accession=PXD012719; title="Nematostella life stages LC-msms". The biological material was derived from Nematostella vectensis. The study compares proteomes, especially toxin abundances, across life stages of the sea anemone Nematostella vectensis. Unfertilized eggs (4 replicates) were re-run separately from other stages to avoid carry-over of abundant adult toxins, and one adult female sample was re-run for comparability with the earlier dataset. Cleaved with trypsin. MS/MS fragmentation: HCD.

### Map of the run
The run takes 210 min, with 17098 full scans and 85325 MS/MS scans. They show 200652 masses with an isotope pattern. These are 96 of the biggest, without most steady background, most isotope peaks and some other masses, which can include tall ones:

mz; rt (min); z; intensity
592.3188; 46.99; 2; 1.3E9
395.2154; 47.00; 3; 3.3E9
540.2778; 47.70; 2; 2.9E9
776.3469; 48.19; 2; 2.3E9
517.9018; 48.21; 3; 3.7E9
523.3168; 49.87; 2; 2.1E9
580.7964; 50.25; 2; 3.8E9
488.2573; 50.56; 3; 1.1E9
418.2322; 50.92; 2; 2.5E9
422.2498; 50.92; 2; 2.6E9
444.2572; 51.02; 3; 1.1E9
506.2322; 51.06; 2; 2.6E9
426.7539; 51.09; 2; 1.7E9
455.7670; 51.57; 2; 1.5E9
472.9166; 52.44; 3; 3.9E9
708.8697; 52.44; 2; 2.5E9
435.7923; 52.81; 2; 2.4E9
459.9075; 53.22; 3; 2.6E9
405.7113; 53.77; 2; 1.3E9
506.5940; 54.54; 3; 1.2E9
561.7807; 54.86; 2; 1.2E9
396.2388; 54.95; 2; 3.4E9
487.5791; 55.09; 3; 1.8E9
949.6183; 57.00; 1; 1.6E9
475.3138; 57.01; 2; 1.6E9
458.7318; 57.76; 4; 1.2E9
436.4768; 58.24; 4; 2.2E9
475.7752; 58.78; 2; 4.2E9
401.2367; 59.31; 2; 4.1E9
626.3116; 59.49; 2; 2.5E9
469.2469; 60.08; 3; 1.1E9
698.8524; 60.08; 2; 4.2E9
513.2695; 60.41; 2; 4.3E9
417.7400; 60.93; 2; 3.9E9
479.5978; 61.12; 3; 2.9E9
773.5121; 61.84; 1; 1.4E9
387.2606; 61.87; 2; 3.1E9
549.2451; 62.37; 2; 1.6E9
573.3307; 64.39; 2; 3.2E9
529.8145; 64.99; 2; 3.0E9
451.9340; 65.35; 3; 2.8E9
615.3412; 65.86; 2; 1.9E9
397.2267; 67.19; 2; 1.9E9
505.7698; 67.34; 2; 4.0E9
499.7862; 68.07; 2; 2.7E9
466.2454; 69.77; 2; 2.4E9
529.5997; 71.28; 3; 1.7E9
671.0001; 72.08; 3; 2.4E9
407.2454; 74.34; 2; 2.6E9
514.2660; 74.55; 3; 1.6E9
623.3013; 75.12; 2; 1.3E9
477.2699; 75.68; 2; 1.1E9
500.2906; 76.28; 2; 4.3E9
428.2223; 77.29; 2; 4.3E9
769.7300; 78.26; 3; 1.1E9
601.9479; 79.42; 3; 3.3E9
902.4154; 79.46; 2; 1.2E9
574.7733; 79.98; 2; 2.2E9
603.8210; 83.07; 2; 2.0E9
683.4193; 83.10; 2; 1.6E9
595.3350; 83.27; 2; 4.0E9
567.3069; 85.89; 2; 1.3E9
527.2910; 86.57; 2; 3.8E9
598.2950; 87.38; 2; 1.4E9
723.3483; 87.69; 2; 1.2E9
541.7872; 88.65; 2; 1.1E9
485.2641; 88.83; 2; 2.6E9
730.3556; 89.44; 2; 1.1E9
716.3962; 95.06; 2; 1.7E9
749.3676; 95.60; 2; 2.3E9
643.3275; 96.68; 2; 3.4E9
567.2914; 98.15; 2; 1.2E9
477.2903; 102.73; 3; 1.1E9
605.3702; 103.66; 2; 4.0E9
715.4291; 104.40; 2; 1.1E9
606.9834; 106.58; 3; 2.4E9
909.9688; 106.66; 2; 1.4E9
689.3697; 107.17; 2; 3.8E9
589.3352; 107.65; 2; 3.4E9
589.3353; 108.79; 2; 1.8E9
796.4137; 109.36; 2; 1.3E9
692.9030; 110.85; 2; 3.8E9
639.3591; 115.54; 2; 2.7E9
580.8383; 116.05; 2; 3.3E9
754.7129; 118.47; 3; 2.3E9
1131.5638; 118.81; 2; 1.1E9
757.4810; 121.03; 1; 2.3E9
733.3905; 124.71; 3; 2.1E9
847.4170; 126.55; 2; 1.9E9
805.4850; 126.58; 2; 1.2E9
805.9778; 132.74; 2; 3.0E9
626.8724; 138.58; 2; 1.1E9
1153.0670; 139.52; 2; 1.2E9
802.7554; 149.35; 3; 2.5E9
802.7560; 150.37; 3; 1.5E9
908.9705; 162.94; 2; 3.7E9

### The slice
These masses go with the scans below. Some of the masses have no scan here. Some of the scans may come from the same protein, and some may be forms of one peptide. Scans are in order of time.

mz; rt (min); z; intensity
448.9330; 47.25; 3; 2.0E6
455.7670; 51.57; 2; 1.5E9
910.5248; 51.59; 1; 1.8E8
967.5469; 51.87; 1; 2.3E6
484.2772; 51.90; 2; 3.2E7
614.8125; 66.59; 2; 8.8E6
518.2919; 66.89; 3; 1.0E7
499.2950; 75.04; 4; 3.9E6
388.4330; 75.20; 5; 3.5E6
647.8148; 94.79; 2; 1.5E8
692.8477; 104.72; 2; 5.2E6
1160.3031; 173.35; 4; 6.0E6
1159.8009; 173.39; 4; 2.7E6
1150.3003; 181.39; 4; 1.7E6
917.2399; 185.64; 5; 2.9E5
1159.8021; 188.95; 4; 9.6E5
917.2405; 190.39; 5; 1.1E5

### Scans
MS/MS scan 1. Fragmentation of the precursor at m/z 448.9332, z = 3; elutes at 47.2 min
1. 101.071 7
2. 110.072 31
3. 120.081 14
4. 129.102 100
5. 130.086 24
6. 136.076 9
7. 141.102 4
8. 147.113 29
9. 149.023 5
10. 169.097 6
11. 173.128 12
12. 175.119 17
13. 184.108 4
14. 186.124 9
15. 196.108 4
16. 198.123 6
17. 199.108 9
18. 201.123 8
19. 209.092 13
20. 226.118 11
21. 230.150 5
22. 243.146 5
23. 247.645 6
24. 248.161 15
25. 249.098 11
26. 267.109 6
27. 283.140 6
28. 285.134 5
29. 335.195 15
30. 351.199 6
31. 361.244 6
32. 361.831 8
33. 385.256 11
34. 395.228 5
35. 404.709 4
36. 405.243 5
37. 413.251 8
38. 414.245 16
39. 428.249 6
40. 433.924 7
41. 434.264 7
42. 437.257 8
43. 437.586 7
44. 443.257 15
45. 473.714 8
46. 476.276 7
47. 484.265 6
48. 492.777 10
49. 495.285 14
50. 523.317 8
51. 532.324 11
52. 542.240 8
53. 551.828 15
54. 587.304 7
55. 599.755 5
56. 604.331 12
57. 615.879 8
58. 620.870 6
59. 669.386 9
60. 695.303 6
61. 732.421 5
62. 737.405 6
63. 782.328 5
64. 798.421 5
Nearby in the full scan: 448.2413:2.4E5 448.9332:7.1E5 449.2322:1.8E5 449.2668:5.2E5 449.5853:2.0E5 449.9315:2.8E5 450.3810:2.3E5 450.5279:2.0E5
Peak identities: {"147.11": "y1+", "248.16": "y2+", "361.24": "y3+", "395.23": "y6++", "495.29": "y8++", "551.83": "y9++", "615.88": "y10++", "243.15": "b2+", "443.26": "b4+", "492.78": "b8++", "129.10": "y1-H2O+", "130.09": "y1-NH3+", "230.15": "y2-H2O+", "226.12": "b2-NH3+", "484.27": "b8-NH3++", "428.25": "internal-IK[Carboxymethyl]Q", "101.07": "imm Q"}
Best candidate: NKISIK[Carboxymethyl]QNITK
Confidence: 0.70
Not ruled out: something unlisted (0.30)

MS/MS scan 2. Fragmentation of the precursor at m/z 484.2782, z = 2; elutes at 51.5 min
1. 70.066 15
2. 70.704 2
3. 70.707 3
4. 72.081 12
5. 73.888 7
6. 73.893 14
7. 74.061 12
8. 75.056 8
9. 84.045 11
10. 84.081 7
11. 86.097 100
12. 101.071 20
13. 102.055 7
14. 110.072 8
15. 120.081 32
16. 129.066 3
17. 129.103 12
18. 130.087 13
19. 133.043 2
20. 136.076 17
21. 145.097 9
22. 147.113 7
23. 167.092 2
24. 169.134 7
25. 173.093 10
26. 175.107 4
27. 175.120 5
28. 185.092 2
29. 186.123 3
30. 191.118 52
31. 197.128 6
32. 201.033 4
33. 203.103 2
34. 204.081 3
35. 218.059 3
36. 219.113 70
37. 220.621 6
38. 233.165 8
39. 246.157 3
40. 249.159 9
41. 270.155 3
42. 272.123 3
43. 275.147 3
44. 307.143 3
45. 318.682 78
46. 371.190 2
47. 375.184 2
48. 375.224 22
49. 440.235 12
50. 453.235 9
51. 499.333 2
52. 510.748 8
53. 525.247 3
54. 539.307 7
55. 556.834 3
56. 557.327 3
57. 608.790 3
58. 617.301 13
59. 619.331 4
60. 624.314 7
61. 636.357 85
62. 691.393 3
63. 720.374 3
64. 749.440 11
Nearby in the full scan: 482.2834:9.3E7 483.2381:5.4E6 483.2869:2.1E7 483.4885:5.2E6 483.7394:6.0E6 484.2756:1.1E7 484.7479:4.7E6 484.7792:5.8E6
Peak identities: {"175.12": "y1+", "246.16": "y2+", "440.24": "y3+", "539.31": "y4+", "270.16": "y4++", "636.36": "y5+", "318.68": "y5++", "749.44": "y6+", "375.22": "y6++", "219.11": "b2+", "619.33": "y5-NH3+", "191.12": "a2+", "169.13": "internal-PV-CO", "197.13": "internal-PV", "70.07": "imm P", "72.08": "imm V", "86.10": "imm L/I", "110.07": "imm H", "120.08": "imm F"}
Best candidate: AFLPVH[Carbamidomethyl]AR
Confidence: 0.90
Not ruled out: none found

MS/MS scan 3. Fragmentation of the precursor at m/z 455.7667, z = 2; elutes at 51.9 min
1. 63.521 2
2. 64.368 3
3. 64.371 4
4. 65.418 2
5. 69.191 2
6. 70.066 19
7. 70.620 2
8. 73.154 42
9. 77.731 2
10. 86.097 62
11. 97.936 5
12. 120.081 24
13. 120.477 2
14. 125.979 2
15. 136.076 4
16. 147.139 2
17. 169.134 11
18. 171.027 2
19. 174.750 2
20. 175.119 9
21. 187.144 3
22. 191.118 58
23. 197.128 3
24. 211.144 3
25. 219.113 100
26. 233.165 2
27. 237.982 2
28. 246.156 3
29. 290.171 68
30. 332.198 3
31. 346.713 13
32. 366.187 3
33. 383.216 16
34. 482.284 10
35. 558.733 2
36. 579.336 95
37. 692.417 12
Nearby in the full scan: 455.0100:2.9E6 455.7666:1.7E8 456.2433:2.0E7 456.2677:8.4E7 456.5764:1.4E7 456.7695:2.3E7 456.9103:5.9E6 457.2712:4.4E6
Against scan 2, the neutral mass is about 57.02 Da lighter. Recurring here: scan 2's b2+, y1+ and y2+. Moved by the same mass, divided by the ion's charge: scan 2's y3+ to 383.22, y4+ to 482.28, y5+ to 579.34, y5++ to 290.17, y6+ to 692.42.
Peak identities: {"175.12": "y1+", "246.16": "y2+", "383.22": "y3+", "482.28": "y4+", "579.34": "y5+", "290.17": "y5++", "692.42": "y6+", "346.71": "y6++", "219.11": "b2+", "332.20": "b3+", "366.19": "y3-NH3+", "191.12": "a2+", "169.13": "internal-PV-CO", "197.13": "internal-PV", "211.14": "internal-LP", "70.07": "imm P", "86.10": "imm L/I", "120.08": "imm F"}
Best candidate: AFLPVHAR
Confidence: 0.99
Not ruled out: none found

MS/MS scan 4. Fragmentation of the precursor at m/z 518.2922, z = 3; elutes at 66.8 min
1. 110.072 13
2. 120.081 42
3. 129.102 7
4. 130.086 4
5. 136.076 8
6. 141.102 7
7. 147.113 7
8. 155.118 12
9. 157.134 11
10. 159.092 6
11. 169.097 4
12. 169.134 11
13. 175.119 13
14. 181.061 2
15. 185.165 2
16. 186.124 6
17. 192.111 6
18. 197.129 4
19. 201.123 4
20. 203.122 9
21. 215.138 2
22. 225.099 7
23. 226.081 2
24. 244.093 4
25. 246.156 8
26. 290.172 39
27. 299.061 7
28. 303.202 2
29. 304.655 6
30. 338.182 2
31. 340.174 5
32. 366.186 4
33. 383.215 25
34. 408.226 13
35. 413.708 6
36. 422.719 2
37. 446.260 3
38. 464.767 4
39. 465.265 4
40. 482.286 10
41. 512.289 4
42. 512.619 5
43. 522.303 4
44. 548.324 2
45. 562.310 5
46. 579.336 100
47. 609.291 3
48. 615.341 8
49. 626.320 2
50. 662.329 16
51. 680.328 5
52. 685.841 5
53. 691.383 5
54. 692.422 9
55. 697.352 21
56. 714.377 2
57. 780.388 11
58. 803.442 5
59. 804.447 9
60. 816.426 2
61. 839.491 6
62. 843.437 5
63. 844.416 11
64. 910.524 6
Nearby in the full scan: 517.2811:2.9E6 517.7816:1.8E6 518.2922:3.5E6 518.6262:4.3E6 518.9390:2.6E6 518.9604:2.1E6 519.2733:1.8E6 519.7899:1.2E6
Compared with scan 3, this peptide measures about 642.34 Da heavier. Recurring here: that scan's y1+, y2+, y3+, y4+, y5+, y5++ and y6+.
Peak identities: {"175.12": "y1+", "246.16": "y2+", "383.22": "y3+", "192.11": "y3++", "482.29": "y4+", "579.34": "y5+", "290.17": "y5++", "692.42": "y6+", "839.49": "y7+", "910.52": "y8+", "714.38": "b6+", "366.19": "y3-NH3+", "562.31": "y5-NH3+", "225.10": "b2-H2O+", "226.08": "b2-NH3+", "338.18": "b3-H2O+", "626.32": "b5-NH3+", "697.35": "b6-NH3+", "843.44": "b7-H2O+", "844.42": "b7-NH3+", "512.29": "parent-H2O+++", "512.62": "parent-NH3+++", "169.13": "internal-PV-CO", "197.13": "internal-PV", "215.14": "internal-IT", "110.07": "imm H", "120.08": "imm F"}
Best candidate: QNITK[Carboxymethyl]AFLPVHAR
Confidence: 0.75
Not ruled out: something unlisted (0.25)

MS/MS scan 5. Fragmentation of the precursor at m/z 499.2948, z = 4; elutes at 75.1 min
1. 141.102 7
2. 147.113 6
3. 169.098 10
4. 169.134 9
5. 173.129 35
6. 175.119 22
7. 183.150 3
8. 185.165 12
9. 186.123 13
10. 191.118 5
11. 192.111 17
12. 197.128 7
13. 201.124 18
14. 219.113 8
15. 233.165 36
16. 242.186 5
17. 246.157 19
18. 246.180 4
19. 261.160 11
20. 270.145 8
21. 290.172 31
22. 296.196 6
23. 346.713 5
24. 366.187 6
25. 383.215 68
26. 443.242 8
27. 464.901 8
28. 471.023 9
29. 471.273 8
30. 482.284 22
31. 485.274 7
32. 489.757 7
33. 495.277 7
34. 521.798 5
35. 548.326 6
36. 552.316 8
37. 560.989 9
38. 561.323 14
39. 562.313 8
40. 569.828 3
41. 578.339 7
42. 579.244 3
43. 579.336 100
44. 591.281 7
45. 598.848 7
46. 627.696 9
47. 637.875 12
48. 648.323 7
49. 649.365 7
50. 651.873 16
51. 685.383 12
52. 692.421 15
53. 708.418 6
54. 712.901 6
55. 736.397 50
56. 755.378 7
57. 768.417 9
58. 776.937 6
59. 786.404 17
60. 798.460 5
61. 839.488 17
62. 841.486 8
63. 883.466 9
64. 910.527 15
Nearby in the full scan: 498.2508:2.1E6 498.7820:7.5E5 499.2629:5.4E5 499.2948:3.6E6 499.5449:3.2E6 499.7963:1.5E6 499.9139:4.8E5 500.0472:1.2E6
Compared with scan 3, the neutral mass is about 1083.63 Da heavier. Shared peaks include scan 3's y1+, y2+, y3+, y4+, y5+, y5++, y6+ and y6++.
Peak identities: {"175.12": "y1+", "246.16": "y2+", "383.22": "y3+", "192.11": "y3++", "482.28": "y4+", "579.34": "y5+", "290.17": "y5++", "692.42": "y6+", "346.71": "y6++", "839.49": "y7+", "910.53": "y8+", "712.90": "y12++", "776.94": "y13++", "560.99": "y14+++", "627.70": "y16+++", "471.02": "y16++++", "201.12": "b2+", "578.34": "b10++", "651.87": "b11++", "708.42": "b12++", "366.19": "y3-NH3+", "562.31": "y5-NH3+", "768.42": "y13-NH3++", "296.20": "b3-H2O+", "569.83": "b10-NH3++", "173.13": "a2+", "169.13": "internal-PV-CO", "191.12": "internal-AF-CO", "197.13": "internal-PV", "219.11": "internal-AF", "233.17": "internal-FL-CO", "242.19": "internal-IK", "261.16": "internal-FL", "471.27": "y16++++ iso1", "561.32": "y14+++ iso1"}
Best candidate: ISIKQNITK[Carboxymethyl]AFLPVHAR
Confidence: 0.65
Not ruled out: something unlisted (0.35)

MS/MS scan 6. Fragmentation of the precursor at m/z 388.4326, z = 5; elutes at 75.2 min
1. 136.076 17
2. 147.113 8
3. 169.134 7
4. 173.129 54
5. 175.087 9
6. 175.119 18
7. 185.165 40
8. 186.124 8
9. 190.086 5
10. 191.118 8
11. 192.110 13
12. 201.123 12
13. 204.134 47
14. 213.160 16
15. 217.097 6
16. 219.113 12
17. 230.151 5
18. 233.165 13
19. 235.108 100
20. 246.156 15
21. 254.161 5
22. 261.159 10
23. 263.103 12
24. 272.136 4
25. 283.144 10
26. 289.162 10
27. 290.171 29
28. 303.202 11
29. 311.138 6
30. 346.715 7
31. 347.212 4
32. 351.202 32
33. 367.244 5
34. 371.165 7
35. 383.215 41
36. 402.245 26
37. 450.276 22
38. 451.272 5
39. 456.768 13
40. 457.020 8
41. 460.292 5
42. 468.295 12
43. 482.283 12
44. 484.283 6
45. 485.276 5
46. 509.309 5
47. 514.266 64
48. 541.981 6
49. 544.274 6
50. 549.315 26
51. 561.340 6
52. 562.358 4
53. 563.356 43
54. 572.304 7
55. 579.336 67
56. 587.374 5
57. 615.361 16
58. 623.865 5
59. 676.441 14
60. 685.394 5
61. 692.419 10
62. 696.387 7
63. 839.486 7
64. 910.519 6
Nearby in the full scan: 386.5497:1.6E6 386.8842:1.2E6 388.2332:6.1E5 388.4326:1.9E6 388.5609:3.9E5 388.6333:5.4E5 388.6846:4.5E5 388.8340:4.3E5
Peak identities: {"175.12": "y1+", "246.16": "y2+", "383.22": "y3+", "192.11": "y3++", "482.28": "y4+", "579.34": "y5+", "290.17": "y5++", "692.42": "y6+", "346.72": "y6++", "839.49": "y7+", "910.52": "y8+", "541.98": "y14+++", "201.12": "b2+", "685.39": "b6+", "173.13": "a2+", "460.29": "internal-KAFL"}
Best candidate: ISIKQN[Deamidated]ITKAFLPVHAR with an M+1 precursor
Confidence: 0.70
Not ruled out: ISIKQ[Deamidated]NITKAFLPVHAR with an M+1 precursor (0.20)

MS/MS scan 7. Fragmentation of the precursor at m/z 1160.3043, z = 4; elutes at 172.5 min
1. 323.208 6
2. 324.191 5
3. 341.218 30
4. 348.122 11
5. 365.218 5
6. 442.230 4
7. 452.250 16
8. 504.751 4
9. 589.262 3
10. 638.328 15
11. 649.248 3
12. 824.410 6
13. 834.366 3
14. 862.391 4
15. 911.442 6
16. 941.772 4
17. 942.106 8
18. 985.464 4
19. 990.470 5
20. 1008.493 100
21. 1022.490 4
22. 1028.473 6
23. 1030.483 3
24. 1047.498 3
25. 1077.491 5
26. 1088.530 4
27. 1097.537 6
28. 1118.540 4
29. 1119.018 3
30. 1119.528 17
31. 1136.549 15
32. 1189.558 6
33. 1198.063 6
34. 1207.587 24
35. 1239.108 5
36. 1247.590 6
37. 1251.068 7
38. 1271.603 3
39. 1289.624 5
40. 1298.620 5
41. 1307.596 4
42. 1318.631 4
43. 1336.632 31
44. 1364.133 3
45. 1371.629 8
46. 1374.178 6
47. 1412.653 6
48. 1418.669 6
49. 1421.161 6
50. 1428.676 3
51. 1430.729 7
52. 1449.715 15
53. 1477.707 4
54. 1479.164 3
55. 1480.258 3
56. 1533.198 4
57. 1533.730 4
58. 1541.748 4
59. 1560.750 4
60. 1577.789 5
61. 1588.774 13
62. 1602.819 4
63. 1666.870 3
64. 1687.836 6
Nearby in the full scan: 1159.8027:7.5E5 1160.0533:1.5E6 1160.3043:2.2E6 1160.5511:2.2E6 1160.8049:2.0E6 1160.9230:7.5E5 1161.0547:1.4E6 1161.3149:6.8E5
Peak identities: none made
Best candidate: not identified

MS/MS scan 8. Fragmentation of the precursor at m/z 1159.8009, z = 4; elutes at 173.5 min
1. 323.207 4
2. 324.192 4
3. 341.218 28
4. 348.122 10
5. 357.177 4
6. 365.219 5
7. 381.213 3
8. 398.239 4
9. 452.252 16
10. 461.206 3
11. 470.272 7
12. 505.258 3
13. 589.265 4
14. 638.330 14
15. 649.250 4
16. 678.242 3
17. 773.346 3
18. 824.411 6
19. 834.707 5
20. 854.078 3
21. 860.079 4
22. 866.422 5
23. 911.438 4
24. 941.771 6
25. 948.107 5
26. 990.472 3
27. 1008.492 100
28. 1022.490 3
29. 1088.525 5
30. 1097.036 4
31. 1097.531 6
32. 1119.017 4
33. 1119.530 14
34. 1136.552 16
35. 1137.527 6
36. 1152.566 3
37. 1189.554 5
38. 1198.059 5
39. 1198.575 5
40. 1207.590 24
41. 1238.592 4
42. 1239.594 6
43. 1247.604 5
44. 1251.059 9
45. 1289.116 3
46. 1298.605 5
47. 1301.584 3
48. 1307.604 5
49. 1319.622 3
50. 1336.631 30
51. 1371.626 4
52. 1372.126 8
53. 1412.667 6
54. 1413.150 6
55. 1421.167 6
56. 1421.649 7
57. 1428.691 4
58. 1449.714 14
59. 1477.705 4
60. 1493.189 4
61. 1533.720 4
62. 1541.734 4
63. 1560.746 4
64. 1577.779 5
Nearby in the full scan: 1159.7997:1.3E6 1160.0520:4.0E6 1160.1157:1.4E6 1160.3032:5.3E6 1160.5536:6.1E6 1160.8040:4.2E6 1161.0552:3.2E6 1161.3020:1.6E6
Peak identities: none made
Best candidate: unassigned

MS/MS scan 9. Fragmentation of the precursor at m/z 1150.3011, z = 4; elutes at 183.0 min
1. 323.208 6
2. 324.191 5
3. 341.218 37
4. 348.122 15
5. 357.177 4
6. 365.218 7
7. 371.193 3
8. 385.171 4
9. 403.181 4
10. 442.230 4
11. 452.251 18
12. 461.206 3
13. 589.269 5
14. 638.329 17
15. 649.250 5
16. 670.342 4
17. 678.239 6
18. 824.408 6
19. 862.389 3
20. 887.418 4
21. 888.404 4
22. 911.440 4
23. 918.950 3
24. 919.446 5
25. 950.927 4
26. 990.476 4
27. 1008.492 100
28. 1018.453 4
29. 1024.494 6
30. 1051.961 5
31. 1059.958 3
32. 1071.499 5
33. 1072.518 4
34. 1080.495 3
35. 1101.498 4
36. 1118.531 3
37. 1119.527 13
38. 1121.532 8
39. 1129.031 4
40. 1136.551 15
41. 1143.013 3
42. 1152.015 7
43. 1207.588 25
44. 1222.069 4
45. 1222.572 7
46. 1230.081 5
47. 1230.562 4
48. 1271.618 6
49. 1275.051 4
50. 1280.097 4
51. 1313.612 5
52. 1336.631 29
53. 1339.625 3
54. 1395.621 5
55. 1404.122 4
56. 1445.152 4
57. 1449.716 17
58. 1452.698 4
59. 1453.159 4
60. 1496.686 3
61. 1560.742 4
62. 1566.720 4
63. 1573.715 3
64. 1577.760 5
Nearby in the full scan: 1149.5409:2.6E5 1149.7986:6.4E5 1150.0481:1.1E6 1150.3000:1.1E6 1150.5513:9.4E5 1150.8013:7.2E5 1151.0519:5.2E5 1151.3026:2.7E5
Peak identities: {"365.22": "y3+", "452.25": "y4+", "638.33": "y5+", "824.41": "y6+", "911.44": "y7+", "1008.49": "y8+", "1136.55": "y9+", "1207.59": "y10+", "1336.63": "y11+", "1449.72": "y12+", "1577.76": "y13+", "341.22": "b3+", "887.42": "b8+", "1018.45": "b9+", "918.95": "b16++", "1071.50": "b19++", "1222.07": "b22++", "1453.16": "b26++", "1573.72": "b28++", "990.48": "y8-H2O+", "1118.53": "y9-H2O+", "1119.53": "y9-NH3+", "1560.74": "y13-NH3+", "323.21": "b3-H2O+", "324.19": "b3-NH3+", "1313.61": "b24-NH3++", "357.18": "internal-DLQ", "371.19": "internal-QIE", "403.18": "internal-SDVT", "442.23": "internal-QIEA", "678.24": "internal-PTMC[Carbamidomethyl]GM", "919.45": "b16++ iso1", "1222.57": "b22++ iso1"}
Best candidate: QLVPTMC[Carbamidomethyl]GMPLNMHLISSMVSDVTM[Oxidation]DLQIEAQPSWWSFAK with an M+3 precursor
Confidence: 0.70
Not ruled out: QLVPTMC[Carbamidomethyl]GMPLNMHLISSM[Oxidation]VSDVTMDLQIEAQPSWWSFAK with an M+3 precursor (0.20)
The doubt is over which residue is modified.

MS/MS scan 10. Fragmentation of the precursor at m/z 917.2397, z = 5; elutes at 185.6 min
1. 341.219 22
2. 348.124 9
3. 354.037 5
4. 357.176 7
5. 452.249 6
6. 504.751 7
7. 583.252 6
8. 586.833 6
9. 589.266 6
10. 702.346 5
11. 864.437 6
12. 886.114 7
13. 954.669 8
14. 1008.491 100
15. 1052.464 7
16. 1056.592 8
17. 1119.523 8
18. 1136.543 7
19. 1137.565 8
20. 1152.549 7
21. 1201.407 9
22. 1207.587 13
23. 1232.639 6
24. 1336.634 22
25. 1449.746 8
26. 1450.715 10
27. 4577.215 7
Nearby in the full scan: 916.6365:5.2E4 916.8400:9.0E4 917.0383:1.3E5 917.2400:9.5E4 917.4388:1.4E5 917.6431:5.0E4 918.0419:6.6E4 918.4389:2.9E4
Peak identities: {"452.25": "y4+", "1008.49": "y8+", "504.75": "y8++", "1136.54": "y9+", "1207.59": "y10+", "1336.63": "y11+", "341.22": "b3+", "1119.52": "y9-NH3+", "348.12": "internal-TMD", "357.18": "internal-DLQ"}
Best candidate: QLVPTMC[Carbamidomethyl]GMPLNMHLISSMVSDVTMDLQIEAQPSWWSFAK with an M+3 precursor
Confidence: 0.50
Not ruled out: QLVPTMC[Carbamidomethyl]GMPLN[Deamidated]MHLISSMVSDVTMDLQIEAQPSWWSFAK with an M+2 precursor (0.10); something unlisted (0.40)
The extra dalton could be deamidation or an isotope peak.

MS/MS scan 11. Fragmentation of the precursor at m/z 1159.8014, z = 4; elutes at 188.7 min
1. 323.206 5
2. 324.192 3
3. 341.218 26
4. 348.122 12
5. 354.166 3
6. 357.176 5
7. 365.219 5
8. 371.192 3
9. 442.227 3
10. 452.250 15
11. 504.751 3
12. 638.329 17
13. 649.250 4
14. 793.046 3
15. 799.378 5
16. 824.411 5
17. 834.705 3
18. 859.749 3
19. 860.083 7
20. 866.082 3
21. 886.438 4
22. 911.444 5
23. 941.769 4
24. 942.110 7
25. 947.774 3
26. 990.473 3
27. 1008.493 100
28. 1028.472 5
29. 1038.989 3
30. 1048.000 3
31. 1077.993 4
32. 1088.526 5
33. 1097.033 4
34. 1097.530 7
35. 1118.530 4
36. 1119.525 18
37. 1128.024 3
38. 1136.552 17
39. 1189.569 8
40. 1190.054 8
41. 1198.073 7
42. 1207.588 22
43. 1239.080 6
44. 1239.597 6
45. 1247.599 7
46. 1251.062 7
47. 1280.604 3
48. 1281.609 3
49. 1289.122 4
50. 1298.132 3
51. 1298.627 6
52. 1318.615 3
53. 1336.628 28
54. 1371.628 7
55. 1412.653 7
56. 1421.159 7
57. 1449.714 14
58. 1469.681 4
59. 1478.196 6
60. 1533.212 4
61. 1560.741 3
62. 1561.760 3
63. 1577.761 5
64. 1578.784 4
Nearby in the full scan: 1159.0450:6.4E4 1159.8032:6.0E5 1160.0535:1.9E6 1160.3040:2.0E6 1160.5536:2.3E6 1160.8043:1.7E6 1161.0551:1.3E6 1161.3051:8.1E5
Peak identities: {"365.22": "y3+", "452.25": "y4+", "638.33": "y5+", "824.41": "y6+", "911.44": "y7+", "1008.49": "y8+", "504.75": "y8++", "1136.55": "y9+", "1207.59": "y10+", "1336.63": "y11+", "1449.71": "y12+", "1577.76": "y13+", "1048.00": "y17++", "1097.53": "y18++", "341.22": "b3+", "990.47": "y8-H2O+", "1119.53": "y9-NH3+", "1189.57": "y10-H2O+", "1318.62": "y11-H2O+", "1560.74": "y13-NH3+", "1038.99": "y17-H2O++", "1088.53": "y18-H2O++", "1190.05": "y20-NH3++", "323.21": "b3-H2O+", "324.19": "b3-NH3+", "357.18": "internal-DLQ", "371.19": "internal-QIE", "442.23": "internal-QIEA"}
Best candidate: QLVPTMC[Carbamidomethyl]GMPLNMHLISSMVSDVTM[Carbamidomethyl]DLQIEAQPSWWSFAK
Confidence: 0.10
Not ruled out: QLVPTMC[Carbamidomethyl]GMPLNMH[Carbamidomethyl]LISSMVSDVTMDLQIEAQPSWWSFAK (0.10); QLVPTMC[Carbamidomethyl]GMPLNMHLISSMVSDVTMD[Carbamidomethyl]LQIEAQPSWWSFAK (0.05); something unlisted (0.75)
The doubt is over which residue is modified.

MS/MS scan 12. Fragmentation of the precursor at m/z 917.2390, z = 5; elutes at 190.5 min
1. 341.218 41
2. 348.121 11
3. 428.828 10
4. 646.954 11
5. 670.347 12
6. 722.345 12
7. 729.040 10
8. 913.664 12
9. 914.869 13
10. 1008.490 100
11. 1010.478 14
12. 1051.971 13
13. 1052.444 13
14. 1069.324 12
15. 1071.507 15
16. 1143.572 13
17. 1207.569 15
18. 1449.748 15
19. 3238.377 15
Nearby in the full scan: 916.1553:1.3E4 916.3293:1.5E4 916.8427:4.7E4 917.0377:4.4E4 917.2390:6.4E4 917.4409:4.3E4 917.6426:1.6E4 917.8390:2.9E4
Peak identities: {"1008.49": "y8+", "1207.57": "y10+", "341.22": "b3+", "670.35": "b6+", "1071.51": "b19++", "1010.48": "y17-H2O++", "348.12": "internal-TMD"}
Best candidate: QLVPTMC[Carbamidomethyl]GMPLNMHLISSMVSDVTMDLQIEAQPSWWSFAK with an M+3 precursor
Confidence: 0.50
Not ruled out: something unlisted (0.50)

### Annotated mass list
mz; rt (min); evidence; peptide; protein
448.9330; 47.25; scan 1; NKISIK[Carboxymethyl]QNITK (uncertain); Vitellogenin (A7S177), if the peptide is right
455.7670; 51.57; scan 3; AFLPVHAR; Vitellogenin (A7S177)
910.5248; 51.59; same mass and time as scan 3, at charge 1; AFLPVHAR; Vitellogenin (A7S177)
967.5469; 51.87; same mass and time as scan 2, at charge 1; AFLPVH[Carbamidomethyl]AR; Vitellogenin (A7S177)
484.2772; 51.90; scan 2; AFLPVH[Carbamidomethyl]AR; Vitellogenin (A7S177)
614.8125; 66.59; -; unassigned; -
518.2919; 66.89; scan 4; QNITK[Carboxymethyl]AFLPVHAR (uncertain); Vitellogenin (A7S177), if the peptide is right
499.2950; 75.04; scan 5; ISIKQNITK[Carboxymethyl]AFLPVHAR (uncertain); Vitellogenin (A7S177), if the peptide is right
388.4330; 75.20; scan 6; ISIKQN[Deamidated]ITKAFLPVHAR with an M+1 precursor (uncertain); Vitellogenin (A7S177)
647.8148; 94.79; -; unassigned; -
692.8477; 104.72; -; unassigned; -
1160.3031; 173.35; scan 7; unassigned; -
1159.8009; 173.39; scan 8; unassigned; -
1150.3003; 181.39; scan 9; QLVPTMC[Carbamidomethyl]GMPLNMHLISSMVSDVTM[Oxidation]DLQIEAQPSWWSFAK with an M+3 precursor (site uncertain); Vitellogenin (A7S177)
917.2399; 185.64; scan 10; QLVPTMC[Carbamidomethyl]GMPLNMHLISSMVSDVTMDLQIEAQPSWWSFAK with an M+3 precursor (only a guess); Vitellogenin (A7S177), if the peptide is right
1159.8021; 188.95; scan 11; QLVPTMC[Carbamidomethyl]GMPLNMHLISSMVSDVTM[Carbamidomethyl]DLQIEAQPSWWSFAK (only a guess); Vitellogenin (A7S177), if the peptide is right
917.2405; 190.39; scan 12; QLVPTMC[Carbamidomethyl]GMPLNMHLISSMVSDVTMDLQIEAQPSWWSFAK with an M+3 precursor (uncertain); Vitellogenin (A7S177), if the peptide is right

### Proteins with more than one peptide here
- Scans 2, 3, 6 and 9: 3 peptides of Vitellogenin (NEMVEDRAFT_v1g205229, A7S177). These scans cover residues 892-948 of its 1488 residues. Scans 1, 4, 5, 10, 11 and 12 may belong here too.